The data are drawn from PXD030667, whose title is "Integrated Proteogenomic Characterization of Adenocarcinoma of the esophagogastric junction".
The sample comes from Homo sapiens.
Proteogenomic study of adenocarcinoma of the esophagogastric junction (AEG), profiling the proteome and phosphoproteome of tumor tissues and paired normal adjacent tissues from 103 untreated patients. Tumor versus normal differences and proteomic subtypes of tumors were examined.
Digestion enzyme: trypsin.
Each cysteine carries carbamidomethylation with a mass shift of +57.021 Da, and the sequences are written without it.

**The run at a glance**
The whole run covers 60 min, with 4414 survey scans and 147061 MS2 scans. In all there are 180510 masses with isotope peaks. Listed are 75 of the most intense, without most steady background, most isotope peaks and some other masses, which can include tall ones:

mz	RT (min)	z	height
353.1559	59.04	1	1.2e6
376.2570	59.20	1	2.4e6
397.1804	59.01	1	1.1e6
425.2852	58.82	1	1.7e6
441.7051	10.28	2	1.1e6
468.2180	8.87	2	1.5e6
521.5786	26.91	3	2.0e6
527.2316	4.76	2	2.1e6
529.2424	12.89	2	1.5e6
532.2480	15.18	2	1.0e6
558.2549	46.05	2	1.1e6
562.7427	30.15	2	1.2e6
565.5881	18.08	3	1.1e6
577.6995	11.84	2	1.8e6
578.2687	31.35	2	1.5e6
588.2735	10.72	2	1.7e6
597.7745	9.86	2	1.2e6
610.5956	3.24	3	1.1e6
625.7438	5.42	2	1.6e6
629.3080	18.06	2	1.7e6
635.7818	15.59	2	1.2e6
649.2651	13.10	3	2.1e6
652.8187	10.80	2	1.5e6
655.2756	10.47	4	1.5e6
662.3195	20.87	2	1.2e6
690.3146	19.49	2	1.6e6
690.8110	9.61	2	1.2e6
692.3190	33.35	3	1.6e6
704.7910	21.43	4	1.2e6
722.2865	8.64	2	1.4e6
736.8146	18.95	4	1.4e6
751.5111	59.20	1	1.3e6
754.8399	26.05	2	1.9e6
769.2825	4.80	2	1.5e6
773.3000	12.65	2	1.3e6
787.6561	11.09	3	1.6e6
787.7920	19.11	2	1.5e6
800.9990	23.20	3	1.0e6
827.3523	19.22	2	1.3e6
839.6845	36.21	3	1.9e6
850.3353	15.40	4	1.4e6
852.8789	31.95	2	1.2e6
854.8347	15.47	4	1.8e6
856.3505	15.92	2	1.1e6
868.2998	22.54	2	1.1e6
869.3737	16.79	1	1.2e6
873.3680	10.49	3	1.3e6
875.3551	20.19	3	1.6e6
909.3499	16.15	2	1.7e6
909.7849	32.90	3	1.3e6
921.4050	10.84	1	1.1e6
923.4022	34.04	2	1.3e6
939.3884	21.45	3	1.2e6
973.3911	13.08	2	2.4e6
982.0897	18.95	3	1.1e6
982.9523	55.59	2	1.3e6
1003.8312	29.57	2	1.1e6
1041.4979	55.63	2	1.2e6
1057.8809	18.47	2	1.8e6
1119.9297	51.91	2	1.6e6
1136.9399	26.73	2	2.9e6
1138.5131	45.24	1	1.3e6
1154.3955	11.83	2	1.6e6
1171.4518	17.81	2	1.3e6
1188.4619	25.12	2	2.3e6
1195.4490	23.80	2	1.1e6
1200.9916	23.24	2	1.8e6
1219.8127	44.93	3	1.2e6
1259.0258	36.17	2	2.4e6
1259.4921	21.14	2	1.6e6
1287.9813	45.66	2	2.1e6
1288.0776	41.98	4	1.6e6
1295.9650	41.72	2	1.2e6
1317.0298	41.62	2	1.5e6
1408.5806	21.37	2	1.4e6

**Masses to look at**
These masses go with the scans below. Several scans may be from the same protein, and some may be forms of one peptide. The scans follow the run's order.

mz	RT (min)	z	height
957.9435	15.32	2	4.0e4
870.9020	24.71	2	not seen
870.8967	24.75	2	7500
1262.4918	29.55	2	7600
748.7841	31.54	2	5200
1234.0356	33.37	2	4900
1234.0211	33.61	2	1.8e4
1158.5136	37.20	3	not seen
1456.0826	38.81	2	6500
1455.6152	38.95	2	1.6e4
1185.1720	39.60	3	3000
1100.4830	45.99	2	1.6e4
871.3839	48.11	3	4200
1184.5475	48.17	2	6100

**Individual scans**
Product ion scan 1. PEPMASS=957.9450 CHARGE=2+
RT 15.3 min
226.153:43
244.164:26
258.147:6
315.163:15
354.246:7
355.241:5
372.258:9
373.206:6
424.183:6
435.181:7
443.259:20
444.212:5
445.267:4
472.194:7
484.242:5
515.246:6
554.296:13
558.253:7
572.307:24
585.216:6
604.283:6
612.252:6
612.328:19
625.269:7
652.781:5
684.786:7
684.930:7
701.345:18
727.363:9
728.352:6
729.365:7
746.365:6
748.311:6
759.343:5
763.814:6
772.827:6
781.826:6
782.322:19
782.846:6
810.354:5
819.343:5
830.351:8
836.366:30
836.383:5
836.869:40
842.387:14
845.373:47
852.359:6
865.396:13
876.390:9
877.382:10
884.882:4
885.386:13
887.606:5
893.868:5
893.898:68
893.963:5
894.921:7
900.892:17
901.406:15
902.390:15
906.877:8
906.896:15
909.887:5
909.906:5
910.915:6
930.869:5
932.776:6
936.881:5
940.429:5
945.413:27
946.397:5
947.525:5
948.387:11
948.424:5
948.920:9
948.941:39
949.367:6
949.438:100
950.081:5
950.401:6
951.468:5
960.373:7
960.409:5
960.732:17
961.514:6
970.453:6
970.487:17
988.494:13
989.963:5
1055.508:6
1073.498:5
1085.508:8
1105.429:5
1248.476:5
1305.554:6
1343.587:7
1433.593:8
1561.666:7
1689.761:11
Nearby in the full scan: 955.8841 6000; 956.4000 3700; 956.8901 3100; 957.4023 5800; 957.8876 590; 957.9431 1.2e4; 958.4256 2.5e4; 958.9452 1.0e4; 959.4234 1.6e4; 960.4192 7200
Labelled peaks: [(226.153, "y2-H2O+"), (244.164, "y2+"), (258.147, "b2+"), (315.163, "b3+"), (373.206, "y3+"), (472.194, "b9++"), (554.296, "b6-H2O+"), (572.307, "b6+"), (727.363, "y7-H2O+"), (728.352, "y7-NH3+"), (836.366, "b17++"), (836.869, "b17++ M+1"), (876.390, "b18-NH3++"), (884.882, "b18++"), (885.386, "y18-NH3++"), (893.898, "y18++"), (948.941, "prec-H2O++"), (949.438, "prec-NH3++"), (1343.587, "y13+")]
Best hit: KEGSGLGFS(ph)VAGGTDVEPK
Match probability: 70%
Next best: KEGSGLGFSVAGGT(ph)DVEPK, 15%
The doubt is over which residue is modified.

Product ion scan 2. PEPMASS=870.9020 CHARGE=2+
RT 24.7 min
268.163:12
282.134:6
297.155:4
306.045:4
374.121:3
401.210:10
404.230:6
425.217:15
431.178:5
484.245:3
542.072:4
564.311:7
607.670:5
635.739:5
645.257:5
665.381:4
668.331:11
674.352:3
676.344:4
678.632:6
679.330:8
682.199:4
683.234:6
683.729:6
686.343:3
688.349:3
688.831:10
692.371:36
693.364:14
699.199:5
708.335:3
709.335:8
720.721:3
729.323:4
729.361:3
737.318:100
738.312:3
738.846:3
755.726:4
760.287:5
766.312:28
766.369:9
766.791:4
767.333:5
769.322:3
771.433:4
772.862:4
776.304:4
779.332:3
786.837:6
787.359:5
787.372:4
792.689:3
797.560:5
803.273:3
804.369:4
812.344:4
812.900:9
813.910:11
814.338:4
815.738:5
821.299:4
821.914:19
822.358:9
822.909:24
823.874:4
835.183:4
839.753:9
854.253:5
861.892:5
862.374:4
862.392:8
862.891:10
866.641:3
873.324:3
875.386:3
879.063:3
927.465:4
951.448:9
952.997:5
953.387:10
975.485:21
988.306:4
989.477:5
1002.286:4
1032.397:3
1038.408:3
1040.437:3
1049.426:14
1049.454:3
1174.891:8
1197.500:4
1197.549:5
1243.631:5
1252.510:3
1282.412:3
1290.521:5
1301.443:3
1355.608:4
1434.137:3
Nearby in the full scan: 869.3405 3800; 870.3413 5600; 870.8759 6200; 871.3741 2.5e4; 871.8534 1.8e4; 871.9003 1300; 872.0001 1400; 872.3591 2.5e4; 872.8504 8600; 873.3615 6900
Labelled peaks: [(268.163, "b3+"), (297.155, "PAQ internal"), (401.210, "y3+"), (484.245, "y4-H3PO4+"), (564.311, "b6+"), (668.331, "y6-H3PO4+"), (674.352, "b7-H2O+"), (692.371, "b7+"), (737.318, "y13++"), (766.312, "y6+"), (821.914, "prec-H3PO4++"), (861.892, "prec-H2O++"), (862.392, "prec-NH3++"), (862.891, "prec-NH3++ M+1"), (951.448, "y9-H3PO4+"), (975.485, "b10+"), (1032.397, "y9-NH3+"), (1049.426, "y9+")]
Best hit: PAVPAQQPADPST(ph)PER
Match probability: 50%
Next best: PAVPAQQPADPS(ph)TPER, 15%
The doubt is over which residue is modified.

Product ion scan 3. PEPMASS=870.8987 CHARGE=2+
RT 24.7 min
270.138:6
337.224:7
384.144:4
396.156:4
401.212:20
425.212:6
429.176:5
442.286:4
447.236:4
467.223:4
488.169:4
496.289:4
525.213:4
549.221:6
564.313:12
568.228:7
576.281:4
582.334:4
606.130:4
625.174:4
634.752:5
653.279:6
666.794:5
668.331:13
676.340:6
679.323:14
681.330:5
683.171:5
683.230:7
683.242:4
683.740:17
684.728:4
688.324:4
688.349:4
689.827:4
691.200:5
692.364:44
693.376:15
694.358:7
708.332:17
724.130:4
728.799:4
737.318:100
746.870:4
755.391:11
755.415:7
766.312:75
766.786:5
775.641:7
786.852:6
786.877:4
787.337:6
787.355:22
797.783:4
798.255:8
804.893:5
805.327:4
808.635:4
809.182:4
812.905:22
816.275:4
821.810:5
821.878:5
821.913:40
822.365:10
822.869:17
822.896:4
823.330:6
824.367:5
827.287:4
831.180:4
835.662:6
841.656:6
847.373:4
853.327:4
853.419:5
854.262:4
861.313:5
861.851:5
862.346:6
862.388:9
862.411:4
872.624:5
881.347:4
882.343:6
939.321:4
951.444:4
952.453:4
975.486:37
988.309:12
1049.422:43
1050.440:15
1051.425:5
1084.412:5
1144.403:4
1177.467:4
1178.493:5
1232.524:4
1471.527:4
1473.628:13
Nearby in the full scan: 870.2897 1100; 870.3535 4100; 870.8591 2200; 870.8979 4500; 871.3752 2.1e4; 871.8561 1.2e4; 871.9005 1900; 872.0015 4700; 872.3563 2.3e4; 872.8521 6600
Labelled peaks: [(401.212, "y3+"), (425.212, "PAQQ internal"), (525.213, "y9++"), (564.313, "b6+"), (653.279, "y11++"), (668.331, "y6-H3PO4+"), (688.324, "y13-H3PO4++"), (692.364, "b7+"), (728.799, "y13-NH3++"), (737.318, "y13++"), (766.312, "y6+"), (786.852, "y14++"), (821.913, "prec-H3PO4++"), (822.365, "y15++"), (822.869, "y15++ M+1"), (862.388, "prec-NH3++"), (881.347, "y7+"), (951.444, "y9-H3PO4+"), (952.453, "y9-H3PO4+ M+1"), (975.486, "b10+"), (1049.422, "y9+"), (1177.467, "y10+"), (1473.628, "y13+")]
Best hit: PAVPAQQPADPST(ph)PER
Match probability: 65%
Next best: PAVPAQQPADPS(ph)TPER, 30%
The doubt is over which residue is modified.

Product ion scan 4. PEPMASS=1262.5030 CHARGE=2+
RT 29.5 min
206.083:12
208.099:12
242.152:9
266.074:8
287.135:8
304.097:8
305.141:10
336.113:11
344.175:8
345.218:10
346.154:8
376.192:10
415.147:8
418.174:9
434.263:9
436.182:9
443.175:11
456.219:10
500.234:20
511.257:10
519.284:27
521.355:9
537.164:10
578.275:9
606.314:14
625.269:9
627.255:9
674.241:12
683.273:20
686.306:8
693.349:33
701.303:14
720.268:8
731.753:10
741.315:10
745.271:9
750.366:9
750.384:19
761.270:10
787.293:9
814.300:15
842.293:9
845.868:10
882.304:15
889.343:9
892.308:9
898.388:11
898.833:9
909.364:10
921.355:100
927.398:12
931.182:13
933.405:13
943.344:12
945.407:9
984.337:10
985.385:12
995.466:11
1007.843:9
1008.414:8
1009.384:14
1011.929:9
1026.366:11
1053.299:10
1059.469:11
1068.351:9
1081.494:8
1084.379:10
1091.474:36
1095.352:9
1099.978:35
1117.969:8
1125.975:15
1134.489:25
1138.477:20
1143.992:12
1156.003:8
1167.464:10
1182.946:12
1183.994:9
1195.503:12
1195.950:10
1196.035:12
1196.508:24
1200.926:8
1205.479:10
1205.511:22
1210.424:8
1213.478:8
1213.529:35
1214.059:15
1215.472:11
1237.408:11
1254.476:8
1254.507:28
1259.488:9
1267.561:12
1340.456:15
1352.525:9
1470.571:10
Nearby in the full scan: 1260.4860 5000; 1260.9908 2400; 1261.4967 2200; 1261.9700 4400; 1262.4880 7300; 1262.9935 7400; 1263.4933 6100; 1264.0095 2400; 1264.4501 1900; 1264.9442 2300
Labelled peaks: [(345.218, "y3+"), (519.284, "y5+"), (537.164, "b5+"), (606.314, "y6+"), (625.269, "y14-NH3++"), (693.349, "y7+"), (741.315, "y17++"), (750.366, "y8+"), (882.304, "b8-NH3+"), (945.407, "b10-H3PO4+"), (1026.366, "b10-NH3+"), (1081.494, "y11+"), (1091.474, "y24-NH3++"), (1099.978, "y24++"), (1134.489, "y25-H2O++"), (1138.477, "y12+"), (1195.503, "y13+"), (1213.529, "prec-H3PO4++")]
Best hit: S(ph)ASPNFNTSGGASAGGSDEGSSSSLGR
Match probability: 45%
Next best: SAS(ph)PNFNTSGGASAGGSDEGSSSSLGR, 35%
The doubt is over which residue is modified.

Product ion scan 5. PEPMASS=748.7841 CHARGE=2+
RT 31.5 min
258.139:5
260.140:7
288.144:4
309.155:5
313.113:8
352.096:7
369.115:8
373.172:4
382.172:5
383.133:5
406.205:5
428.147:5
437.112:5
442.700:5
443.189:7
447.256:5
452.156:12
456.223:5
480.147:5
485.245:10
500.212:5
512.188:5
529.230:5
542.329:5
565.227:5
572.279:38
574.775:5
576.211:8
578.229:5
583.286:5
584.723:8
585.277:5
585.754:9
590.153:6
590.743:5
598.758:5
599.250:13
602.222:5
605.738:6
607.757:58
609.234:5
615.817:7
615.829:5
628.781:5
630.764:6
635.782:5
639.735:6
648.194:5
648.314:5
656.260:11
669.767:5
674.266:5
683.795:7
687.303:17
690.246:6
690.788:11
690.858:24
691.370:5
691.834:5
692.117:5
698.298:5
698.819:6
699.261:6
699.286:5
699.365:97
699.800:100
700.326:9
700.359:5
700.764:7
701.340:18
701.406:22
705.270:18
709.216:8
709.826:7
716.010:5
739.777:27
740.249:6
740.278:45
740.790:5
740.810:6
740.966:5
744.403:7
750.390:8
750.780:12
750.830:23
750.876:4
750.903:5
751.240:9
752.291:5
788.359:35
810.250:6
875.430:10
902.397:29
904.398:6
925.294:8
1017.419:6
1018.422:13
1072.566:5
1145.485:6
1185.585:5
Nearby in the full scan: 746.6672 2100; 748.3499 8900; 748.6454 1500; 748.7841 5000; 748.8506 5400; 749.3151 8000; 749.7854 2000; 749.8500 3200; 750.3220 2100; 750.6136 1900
Labelled peaks: [(352.096, "b3+"), (382.172, "b4-H3PO4+"), (442.700, "y7-H2O++"), (443.189, "y7-NH3++"), (452.156, "a4+"), (480.147, "b4+"), (485.245, "y3+"), (500.212, "y8-H2O++"), (572.279, "y4+"), (607.757, "y10-H3PO4++"), (687.303, "y5+"), (699.800, "prec-H3PO4++"), (705.270, "y11++"), (709.216, "b6+"), (739.777, "prec-H2O++"), (740.278, "prec-NH3++"), (788.359, "y6+"), (810.250, "b7+"), (902.397, "y7+"), (925.294, "b8+"), (1017.419, "y8+"), (1145.485, "y9+")]
Best hit: SPS(ph)QDNTDSYFR
Match probability: 85%
Next best: S(ph)PSQDNTDSYFR, 10%
The doubt is over which residue is modified.

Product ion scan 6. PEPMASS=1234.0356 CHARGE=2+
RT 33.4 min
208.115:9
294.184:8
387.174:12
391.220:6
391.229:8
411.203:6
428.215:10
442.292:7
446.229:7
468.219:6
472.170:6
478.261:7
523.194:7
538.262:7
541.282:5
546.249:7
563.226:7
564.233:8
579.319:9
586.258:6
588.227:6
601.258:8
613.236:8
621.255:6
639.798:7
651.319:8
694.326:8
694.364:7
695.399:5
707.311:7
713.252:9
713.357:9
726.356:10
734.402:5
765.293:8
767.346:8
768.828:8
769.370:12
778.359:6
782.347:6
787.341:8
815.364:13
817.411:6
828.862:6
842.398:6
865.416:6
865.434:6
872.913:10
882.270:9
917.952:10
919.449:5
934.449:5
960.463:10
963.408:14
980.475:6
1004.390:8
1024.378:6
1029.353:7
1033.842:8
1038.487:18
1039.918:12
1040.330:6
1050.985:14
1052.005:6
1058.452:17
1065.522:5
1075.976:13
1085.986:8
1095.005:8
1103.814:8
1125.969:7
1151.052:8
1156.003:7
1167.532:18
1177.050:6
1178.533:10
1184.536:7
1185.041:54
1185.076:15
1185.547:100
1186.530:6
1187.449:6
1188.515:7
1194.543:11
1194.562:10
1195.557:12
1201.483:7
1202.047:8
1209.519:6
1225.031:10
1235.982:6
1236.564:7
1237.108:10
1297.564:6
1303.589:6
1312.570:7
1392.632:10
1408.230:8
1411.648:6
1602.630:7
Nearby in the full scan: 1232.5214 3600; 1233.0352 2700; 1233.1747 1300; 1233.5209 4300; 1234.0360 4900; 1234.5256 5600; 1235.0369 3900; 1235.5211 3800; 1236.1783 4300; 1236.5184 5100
Labelled peaks: [(294.184, "y2+"), (391.229, "y3+"), (428.215, "b5-H3PO4+"), (478.261, "y4+"), (579.319, "y5+"), (769.370, "y14++"), (865.434, "y8+"), (960.463, "b10-H3PO4+"), (980.475, "y9+"), (1058.452, "b10+"), (1185.041, "prec-H3PO4++"), (1185.547, "prec-H3PO4++ M+1"), (1225.031, "prec-H2O++"), (1312.570, "y12+"), (1392.632, "y13-NH3+"), (1602.630, "b15+")]
Best hit: S(ph)ISGTSTSEKPNSMDTANTSPFK
Match probability: 55%
Next best: SISGTS(ph)TSEKPNSMDTANTSPFK, 10%; SISGTSTS(ph)EKPNSMDTANTSPFK, 10%; SISGTST(ph)SEKPNSMDTANTSPFK, 5%
The doubt is over which residue is modified.

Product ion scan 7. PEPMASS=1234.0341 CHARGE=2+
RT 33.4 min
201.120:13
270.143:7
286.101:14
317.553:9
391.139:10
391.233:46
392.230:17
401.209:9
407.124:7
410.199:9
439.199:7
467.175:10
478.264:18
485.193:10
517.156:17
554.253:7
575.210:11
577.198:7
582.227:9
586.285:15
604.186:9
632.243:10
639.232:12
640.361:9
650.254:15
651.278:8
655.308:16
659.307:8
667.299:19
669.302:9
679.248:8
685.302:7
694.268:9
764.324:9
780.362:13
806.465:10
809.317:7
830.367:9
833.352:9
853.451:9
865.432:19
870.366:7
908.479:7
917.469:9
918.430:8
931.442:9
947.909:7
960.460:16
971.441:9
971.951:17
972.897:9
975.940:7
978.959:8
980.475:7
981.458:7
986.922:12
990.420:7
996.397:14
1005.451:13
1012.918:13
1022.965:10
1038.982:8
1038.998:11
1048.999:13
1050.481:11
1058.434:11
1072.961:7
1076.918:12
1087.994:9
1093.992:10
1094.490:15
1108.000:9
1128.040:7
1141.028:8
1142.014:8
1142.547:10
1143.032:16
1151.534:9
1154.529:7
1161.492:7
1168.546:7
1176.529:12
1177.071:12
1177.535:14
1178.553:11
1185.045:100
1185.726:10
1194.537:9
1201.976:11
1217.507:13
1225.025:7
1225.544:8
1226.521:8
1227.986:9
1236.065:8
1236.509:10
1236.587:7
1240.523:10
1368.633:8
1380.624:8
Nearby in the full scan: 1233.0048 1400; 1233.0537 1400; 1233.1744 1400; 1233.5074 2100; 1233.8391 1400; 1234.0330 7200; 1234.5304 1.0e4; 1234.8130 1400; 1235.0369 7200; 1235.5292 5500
Labelled peaks: [(270.143, "b3-H3PO4+"), (391.233, "y3+"), (478.264, "y4+"), (586.285, "b12-H3PO4++"), (865.432, "y8+"), (960.460, "b10-H3PO4+"), (971.441, "y18++"), (971.951, "y18++ M+1"), (1050.481, "y20++"), (1058.434, "b10+"), (1093.992, "y21++"), (1094.490, "y21++ M+1"), (1142.014, "y22-NH3++"), (1185.045, "prec-H3PO4++"), (1225.025, "prec-H2O++")]
Best hit: S(ph)ISGTSTSEKPNSMDTANTSPFK
Match probability: 75%
Next best: SIS(ph)GTSTSEKPNSMDTANTSPFK, 10%
The doubt is over which residue is modified.

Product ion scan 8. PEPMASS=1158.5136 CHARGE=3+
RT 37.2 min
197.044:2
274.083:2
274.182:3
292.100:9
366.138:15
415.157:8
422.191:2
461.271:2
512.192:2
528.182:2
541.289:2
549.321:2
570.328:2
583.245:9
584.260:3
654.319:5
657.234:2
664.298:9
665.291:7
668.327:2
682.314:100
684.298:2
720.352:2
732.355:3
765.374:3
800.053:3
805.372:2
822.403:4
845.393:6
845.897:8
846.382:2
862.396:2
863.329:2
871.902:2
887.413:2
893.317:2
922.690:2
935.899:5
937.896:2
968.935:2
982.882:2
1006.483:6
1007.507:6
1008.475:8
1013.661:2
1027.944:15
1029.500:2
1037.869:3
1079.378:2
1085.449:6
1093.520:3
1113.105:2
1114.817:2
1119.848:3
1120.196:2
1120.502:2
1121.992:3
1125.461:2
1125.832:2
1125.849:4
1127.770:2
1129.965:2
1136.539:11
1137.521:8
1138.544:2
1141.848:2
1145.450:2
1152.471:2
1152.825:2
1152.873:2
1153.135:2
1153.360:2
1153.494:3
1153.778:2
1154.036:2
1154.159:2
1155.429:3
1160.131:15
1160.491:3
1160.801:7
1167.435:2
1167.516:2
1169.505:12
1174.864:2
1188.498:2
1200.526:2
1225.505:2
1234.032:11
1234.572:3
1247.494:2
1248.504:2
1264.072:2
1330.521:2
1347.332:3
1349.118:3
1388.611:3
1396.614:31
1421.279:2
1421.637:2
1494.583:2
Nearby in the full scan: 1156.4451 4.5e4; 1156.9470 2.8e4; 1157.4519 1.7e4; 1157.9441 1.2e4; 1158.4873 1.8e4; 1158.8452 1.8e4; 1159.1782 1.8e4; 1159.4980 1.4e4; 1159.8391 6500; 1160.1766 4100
Labelled peaks: [(274.182, "y2+"), (415.157, "b5+"), (549.321, "y4+"), (583.245, "b7+"), (654.319, "a8+"), (664.298, "b8-H2O+"), (665.291, "b8-NH3+"), (668.327, "y12++"), (682.314, "b8+"), (684.298, "PEQQNS internal"), (732.355, "y13++"), (765.374, "y6+"), (805.372, "y7-NH3+"), (822.403, "y7+"), (845.393, "y15++"), (845.897, "y15++ M+1"), (862.396, "b10-H2O+"), (935.899, "y16++"), (1006.483, "y9+"), (1008.475, "b11+"), (1027.944, "y18++"), (1085.449, "y19++"), (1093.520, "y10+"), (1120.502, "y21-H3PO4++"), (1125.849, "prec-H3PO4+++"), (1136.539, "b12+"), (1152.825, "prec-NH3+++"), (1160.491, "y21-H2O++"), (1169.505, "y21++"), (1396.614, "y25++")]
Best hit: GGQGDPAVPTQQPADPST(ph)PEQQNSPSGSEQFVR
Match probability: 80%
Next best: GGQGDPAVPTQQPADPS(ph)TPEQQNSPSGSEQFVR, 10%; GGQGDPAVPTQQPADPSTPEQQNS(ph)PSGSEQFVR, 5%
The doubt is over which residue is modified.

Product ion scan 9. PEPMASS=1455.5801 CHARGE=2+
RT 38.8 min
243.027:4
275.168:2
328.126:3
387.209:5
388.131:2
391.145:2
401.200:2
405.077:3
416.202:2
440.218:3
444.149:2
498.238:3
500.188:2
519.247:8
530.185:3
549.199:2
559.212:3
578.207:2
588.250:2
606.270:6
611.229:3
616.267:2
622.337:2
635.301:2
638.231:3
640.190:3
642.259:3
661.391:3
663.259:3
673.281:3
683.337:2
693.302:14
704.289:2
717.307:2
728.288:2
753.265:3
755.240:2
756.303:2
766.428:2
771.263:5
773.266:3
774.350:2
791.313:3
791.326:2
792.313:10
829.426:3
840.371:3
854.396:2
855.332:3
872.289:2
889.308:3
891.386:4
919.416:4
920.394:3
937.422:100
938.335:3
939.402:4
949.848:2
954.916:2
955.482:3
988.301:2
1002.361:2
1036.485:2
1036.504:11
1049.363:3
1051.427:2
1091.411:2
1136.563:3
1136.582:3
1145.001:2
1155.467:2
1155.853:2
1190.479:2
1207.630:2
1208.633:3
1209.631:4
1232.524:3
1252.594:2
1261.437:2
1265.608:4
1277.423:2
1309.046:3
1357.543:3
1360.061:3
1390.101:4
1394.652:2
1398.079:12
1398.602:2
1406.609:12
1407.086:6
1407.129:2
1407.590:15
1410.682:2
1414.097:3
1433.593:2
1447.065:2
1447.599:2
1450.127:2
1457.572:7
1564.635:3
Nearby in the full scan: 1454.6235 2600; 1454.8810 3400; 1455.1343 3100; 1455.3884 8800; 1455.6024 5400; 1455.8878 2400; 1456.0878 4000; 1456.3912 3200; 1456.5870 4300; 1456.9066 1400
Labelled peaks: [(275.168, "y2+"), (388.131, "EEE internal"), (606.270, "y5+"), (638.231, "b6-H2O+"), (663.259, "PFSSDE internal"), (673.281, "b7-H3PO4+"), (693.302, "y6+"), (771.263, "b7+"), (840.371, "y7+"), (919.416, "y8-H2O+"), (920.394, "y8-NH3+"), (937.422, "y8+"), (1036.485, "y9+"), (1447.065, "prec-NH3++")]
Best hit: RSS(ph)TSGDTEEEEEEEVVPFSSDEQK
Match probability: 25%
Next best: RS(ph)STSGDTEEEEEEEVVPFSSDEQK, 25%; RSSTS(ph)GDTEEEEEEEVVPFSSDEQK, 25%; RSST(ph)SGDTEEEEEEEVVPFSSDEQK, 15%
The doubt is over which residue is modified.

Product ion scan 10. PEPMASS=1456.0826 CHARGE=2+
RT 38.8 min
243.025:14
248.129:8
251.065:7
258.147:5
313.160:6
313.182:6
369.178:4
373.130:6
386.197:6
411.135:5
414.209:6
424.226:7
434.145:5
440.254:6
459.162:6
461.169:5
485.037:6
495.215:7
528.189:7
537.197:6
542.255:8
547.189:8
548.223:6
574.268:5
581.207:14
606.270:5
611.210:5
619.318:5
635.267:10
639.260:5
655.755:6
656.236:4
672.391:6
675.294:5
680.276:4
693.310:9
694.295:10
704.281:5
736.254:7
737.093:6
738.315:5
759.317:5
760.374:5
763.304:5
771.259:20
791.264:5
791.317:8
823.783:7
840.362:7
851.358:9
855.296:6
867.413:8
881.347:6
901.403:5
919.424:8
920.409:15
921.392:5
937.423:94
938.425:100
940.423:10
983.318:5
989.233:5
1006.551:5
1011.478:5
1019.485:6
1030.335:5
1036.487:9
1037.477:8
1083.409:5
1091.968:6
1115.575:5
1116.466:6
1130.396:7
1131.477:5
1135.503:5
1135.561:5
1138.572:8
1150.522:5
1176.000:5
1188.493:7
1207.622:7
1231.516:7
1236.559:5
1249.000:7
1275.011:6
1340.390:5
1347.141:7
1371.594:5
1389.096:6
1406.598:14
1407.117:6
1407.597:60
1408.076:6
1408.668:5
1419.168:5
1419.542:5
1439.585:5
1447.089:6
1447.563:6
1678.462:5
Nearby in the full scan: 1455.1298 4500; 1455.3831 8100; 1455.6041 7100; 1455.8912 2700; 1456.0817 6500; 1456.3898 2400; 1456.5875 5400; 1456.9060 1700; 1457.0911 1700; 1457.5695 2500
Labelled peaks: [(258.147, "y2-NH3+"), (313.160, "b3-H3PO4+"), (386.197, "y3-H2O+"), (411.135, "b3+"), (414.209, "b4-H3PO4+"), (581.207, "b5-H2O+"), (606.270, "y5+"), (656.236, "b6+"), (675.294, "y6-H2O+"), (693.310, "y6+"), (771.259, "b7+"), (823.783, "b14++"), (840.362, "y7+"), (855.296, "b8-NH3+"), (919.424, "y8-H2O+"), (920.409, "y8-NH3+"), (937.423, "y8+"), (938.425, "y8+ M+1"), (1036.487, "y9+"), (1130.396, "b10+"), (1135.561, "y10+"), (1406.598, "prec-H3PO4++"), (1419.542, "b13-H3PO4+"), (1447.089, "prec-NH3++")]
Best hit: RSS(ph)TSGDTEEEEEEEVVPFSSDEQK isolated at M+1
Match probability: 60%
Next best: RS(ph)STSGDTEEEEEEEVVPFSSDEQK isolated at M+1, 30%
The doubt is over which residue is modified.

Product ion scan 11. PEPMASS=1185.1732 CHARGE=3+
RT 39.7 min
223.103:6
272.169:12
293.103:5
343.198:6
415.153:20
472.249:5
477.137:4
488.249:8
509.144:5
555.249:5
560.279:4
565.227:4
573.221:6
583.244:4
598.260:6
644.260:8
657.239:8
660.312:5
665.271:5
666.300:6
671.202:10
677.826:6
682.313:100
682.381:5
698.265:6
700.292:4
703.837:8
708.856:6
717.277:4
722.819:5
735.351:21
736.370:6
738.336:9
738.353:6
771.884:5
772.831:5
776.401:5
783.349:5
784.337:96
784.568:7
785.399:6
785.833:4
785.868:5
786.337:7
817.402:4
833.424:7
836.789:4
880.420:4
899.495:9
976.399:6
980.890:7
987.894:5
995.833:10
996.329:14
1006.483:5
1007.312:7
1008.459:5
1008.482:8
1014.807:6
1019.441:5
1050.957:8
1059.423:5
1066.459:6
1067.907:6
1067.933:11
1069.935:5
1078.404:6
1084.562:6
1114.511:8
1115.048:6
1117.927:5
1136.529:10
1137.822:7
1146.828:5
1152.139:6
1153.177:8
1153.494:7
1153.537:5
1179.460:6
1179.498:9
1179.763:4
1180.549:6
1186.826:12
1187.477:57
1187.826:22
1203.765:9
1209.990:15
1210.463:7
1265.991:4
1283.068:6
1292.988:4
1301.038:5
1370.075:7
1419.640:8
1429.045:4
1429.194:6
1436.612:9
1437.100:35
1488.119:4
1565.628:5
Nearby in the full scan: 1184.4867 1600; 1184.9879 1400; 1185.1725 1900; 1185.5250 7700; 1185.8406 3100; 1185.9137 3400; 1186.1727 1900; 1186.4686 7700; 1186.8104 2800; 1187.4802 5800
Labelled peaks: [(415.153, "b5+"), (555.249, "a7+"), (565.227, "b7-H2O+"), (583.244, "b7+"), (682.313, "b8+"), (880.420, "b10+"), (1008.482, "b11+"), (1059.423, "y18-NH3++"), (1067.933, "y18++"), (1136.529, "b12+"), (1179.498, "prec-NH3+++"), (1419.640, "b15+"), (1436.612, "y25++")]
Best hit: GGQGDPAVPTQQPADPSTPEQQNS(ph)PSGS(ph)EQFVR
Match probability: 25%
Next best: GGQGDPAVPTQQPADPSTPEQQNS(ph)PS(ph)GSEQFVR, 15%; GGQGDPAVPTQQPADPST(ph)PEQQNS(ph)PSGSEQFVR, 10%; GGQGDPAVPTQQPADPS(ph)TPEQQNS(ph)PSGSEQFVR, 5%
The doubt is over which residue is modified.

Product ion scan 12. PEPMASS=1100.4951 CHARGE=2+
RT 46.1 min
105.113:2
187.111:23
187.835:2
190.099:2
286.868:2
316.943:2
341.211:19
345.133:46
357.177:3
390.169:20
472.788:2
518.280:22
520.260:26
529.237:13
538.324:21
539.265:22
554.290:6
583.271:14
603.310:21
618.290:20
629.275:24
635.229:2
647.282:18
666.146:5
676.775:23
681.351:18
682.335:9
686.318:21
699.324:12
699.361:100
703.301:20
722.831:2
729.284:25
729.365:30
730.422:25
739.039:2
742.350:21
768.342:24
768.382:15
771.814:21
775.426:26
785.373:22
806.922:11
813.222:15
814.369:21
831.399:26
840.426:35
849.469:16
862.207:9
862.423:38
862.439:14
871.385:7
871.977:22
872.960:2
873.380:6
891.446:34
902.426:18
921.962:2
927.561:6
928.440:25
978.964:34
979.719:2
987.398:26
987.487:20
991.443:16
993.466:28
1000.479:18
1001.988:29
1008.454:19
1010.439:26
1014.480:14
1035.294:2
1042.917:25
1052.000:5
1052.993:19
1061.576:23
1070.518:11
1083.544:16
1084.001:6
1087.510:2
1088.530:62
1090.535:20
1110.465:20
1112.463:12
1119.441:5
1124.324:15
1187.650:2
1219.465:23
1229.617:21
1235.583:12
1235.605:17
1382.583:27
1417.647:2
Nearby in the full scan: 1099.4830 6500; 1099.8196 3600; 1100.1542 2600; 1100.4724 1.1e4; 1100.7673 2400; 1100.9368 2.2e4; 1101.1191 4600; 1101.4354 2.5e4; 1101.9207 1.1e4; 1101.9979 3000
Labelled peaks: [(618.290, "y11++"), (681.351, "y7-H2O+"), (682.335, "y12++"), (699.361, "y7+"), (862.423, "y8+"), (1014.480, "b10-H3PO4+"), (1070.518, "y10-H2O+"), (1088.530, "y10+"), (1112.463, "b10+"), (1235.605, "y11+")]
Best hit: T(ph)VSVPSEGQFPEYPPEGATK
Match probability: 30%
Next best: TVS(ph)VPSEGQFPEYPPEGATK, 15%; TVSVPS(ph)EGQFPEYPPEGATK, 5%
The doubt is over which residue is modified.

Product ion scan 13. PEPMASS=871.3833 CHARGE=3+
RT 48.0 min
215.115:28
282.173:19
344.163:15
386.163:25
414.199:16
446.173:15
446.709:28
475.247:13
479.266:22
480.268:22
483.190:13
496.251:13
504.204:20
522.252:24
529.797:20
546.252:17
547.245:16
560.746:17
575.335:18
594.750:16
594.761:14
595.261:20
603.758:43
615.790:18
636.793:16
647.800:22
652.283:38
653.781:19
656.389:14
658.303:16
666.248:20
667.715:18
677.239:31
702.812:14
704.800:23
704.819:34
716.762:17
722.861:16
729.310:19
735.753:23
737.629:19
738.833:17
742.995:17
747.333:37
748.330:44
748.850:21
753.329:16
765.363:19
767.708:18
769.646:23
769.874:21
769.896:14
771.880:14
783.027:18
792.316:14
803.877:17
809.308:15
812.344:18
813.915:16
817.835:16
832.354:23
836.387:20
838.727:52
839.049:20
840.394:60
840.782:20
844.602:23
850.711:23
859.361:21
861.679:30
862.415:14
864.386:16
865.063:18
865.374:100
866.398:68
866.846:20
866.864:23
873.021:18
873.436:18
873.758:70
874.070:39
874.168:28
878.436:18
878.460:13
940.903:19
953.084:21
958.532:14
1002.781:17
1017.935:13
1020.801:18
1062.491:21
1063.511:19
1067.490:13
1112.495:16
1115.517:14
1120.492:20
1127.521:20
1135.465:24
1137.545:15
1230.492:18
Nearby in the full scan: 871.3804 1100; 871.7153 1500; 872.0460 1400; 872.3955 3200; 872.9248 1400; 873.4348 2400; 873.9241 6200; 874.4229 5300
Labelled peaks: [(215.115, "y2-NH3+"), (594.761, "b10-H2O++"), (595.261, "b10-H2O++ M+1"), (603.758, "b10++"), (652.283, "b11++"), (677.239, "b5+"), (738.833, "y13-NH3++"), (747.333, "y13++"), (803.877, "y14++"), (817.835, "b14-NH3++"), (838.727, "prec-H3PO4+++"), (862.415, "y7+"), (865.374, "prec-H2O+++"), (866.864, "b15-H2O++")]
Best hit: ES(ph)RSHESLLSPCSTVECLDLGR
Match probability: 40%
Next best: ESRS(ph)HESLLSPCSTVECLDLGR, 35%; ESRSHES(ph)LLSPCSTVECLDLGR, 10%
The doubt is over which residue is modified.

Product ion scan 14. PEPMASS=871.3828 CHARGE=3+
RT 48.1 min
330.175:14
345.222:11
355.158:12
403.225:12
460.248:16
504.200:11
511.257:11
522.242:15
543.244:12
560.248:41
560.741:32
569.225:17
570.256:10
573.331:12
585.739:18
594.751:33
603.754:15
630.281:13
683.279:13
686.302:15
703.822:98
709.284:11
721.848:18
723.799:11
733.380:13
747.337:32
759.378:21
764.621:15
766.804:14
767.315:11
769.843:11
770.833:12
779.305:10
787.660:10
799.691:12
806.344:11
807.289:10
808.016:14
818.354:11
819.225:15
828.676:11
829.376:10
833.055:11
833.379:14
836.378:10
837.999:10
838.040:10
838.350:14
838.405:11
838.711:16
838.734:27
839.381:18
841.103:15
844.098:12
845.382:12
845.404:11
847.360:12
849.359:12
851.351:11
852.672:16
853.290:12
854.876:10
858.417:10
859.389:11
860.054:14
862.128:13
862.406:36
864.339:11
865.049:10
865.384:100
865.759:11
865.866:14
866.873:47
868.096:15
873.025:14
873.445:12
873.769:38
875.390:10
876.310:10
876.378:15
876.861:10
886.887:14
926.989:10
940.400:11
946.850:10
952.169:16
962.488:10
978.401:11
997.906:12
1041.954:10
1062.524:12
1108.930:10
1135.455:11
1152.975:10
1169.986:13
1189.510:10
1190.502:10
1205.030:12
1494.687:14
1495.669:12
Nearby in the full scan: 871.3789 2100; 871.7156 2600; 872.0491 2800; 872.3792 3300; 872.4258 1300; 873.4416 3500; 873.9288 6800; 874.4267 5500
Labelled peaks: [(345.222, "y3+"), (460.248, "y4+"), (511.257, "b9-H3PO4++"), (560.248, "b9++"), (573.331, "y5+"), (594.751, "b10-H2O++"), (603.754, "b10++"), (703.822, "y12++"), (709.284, "b6-NH3+"), (723.799, "b12-NH3++"), (733.380, "y6+"), (747.337, "y13++"), (766.804, "b13-H2O++"), (767.315, "b13-NH3++"), (838.734, "prec-H3PO4+++"), (845.382, "y7-NH3+"), (862.406, "y7+"), (865.384, "prec-H2O+++"), (866.873, "b15-H2O++"), (940.400, "b16++"), (1062.524, "y9+"), (1189.510, "b10-NH3+")]
Best hit: ESRSHES(ph)LLSPCSTVECLDLGR
Match probability: 40%
Next best: ESRS(ph)HESLLSPCSTVECLDLGR, 30%; ES(ph)RSHESLLSPCSTVECLDLGR, 20%
The doubt is over which residue is modified.

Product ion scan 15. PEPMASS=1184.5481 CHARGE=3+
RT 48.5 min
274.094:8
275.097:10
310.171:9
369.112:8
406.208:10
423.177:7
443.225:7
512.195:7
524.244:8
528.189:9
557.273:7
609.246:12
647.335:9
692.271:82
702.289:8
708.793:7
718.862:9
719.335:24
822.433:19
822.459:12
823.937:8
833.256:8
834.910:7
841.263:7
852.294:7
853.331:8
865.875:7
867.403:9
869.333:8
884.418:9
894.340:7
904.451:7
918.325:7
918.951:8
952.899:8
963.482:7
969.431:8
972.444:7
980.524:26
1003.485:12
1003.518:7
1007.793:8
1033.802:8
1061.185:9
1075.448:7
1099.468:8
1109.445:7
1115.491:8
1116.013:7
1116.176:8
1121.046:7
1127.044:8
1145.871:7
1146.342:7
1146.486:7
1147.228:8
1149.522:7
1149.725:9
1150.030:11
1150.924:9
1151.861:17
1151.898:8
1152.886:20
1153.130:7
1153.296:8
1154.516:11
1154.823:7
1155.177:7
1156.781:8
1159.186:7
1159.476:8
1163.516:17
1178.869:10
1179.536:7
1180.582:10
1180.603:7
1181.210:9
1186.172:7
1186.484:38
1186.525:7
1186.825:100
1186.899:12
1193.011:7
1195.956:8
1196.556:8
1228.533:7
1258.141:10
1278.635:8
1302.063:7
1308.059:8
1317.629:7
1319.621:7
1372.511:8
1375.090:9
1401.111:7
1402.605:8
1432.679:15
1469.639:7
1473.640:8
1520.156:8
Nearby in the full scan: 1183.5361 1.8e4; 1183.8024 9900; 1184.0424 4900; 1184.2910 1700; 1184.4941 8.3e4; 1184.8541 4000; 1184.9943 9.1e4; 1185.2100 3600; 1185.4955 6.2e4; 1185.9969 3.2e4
Labelled peaks: -
Best hit: not identified

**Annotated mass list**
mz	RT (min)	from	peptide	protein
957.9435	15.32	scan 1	KEGSGLGFS(ph)VAGGTDVEPK (site uncertain)	PDZD2
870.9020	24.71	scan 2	PAVPAQQPADPST(ph)PER (only a guess)	ZNF185, if the peptide is right
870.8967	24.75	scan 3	PAVPAQQPADPST(ph)PER (site uncertain)	ZNF185
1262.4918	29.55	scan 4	S(ph)ASPNFNTSGGASAGGSDEGSSSSLGR (only a guess)	PDZD2, if the peptide is right
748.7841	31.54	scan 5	SPS(ph)QDNTDSYFR (site uncertain)	RASAL2 (or a close relative)
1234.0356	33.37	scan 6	S(ph)ISGTSTSEKPNSMDTANTSPFK (uncertain)	RASAL2 (or a close relative), if the peptide is right
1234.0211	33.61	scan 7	S(ph)ISGTSTSEKPNSMDTANTSPFK (site uncertain)	RASAL2 (or a close relative)
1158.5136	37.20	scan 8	GGQGDPAVPTQQPADPST(ph)PEQQNSPSGSEQFVR (site uncertain)	ZNF185
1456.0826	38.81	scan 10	RSS(ph)TSGDTEEEEEEEVVPFSSDEQK isolated at M+1 (site uncertain)	ZNF185
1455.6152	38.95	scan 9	RSS(ph)TSGDTEEEEEEEVVPFSSDEQK (site uncertain)	ZNF185
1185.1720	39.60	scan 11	GGQGDPAVPTQQPADPSTPEQQNS(ph)PSGS(ph)EQFVR (only a guess)	ZNF185, if the peptide is right
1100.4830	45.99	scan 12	T(ph)VSVPSEGQFPEYPPEGATK (only a guess)	RASAL2, if the peptide is right
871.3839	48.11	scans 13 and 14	ES(ph)RSHESLLSPCSTVECLDLGR (site uncertain)	RASAL2 (or a close relative)
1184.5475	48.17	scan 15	unassigned	-

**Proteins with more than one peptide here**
- Scans 3, 8, 9 and 10: 3 peptides of Zinc finger protein 185 (ZNF185, O15231). These scans cover residues 151-175, 435-450 and 496-528 of its 689 residues. Scans 2 and 11 may belong here too.
- Scans 5, 7, 13 and 14: 3 peptides of Isoform 2 of Ras GTPase-activating protein nGAP (RASAL2, Q9UJF2-2). These scans cover residues 164-186, 234-255 and 804-815 of its 1280 residues. Each could also come from a close relative. Scans 6 and 12 may belong here too.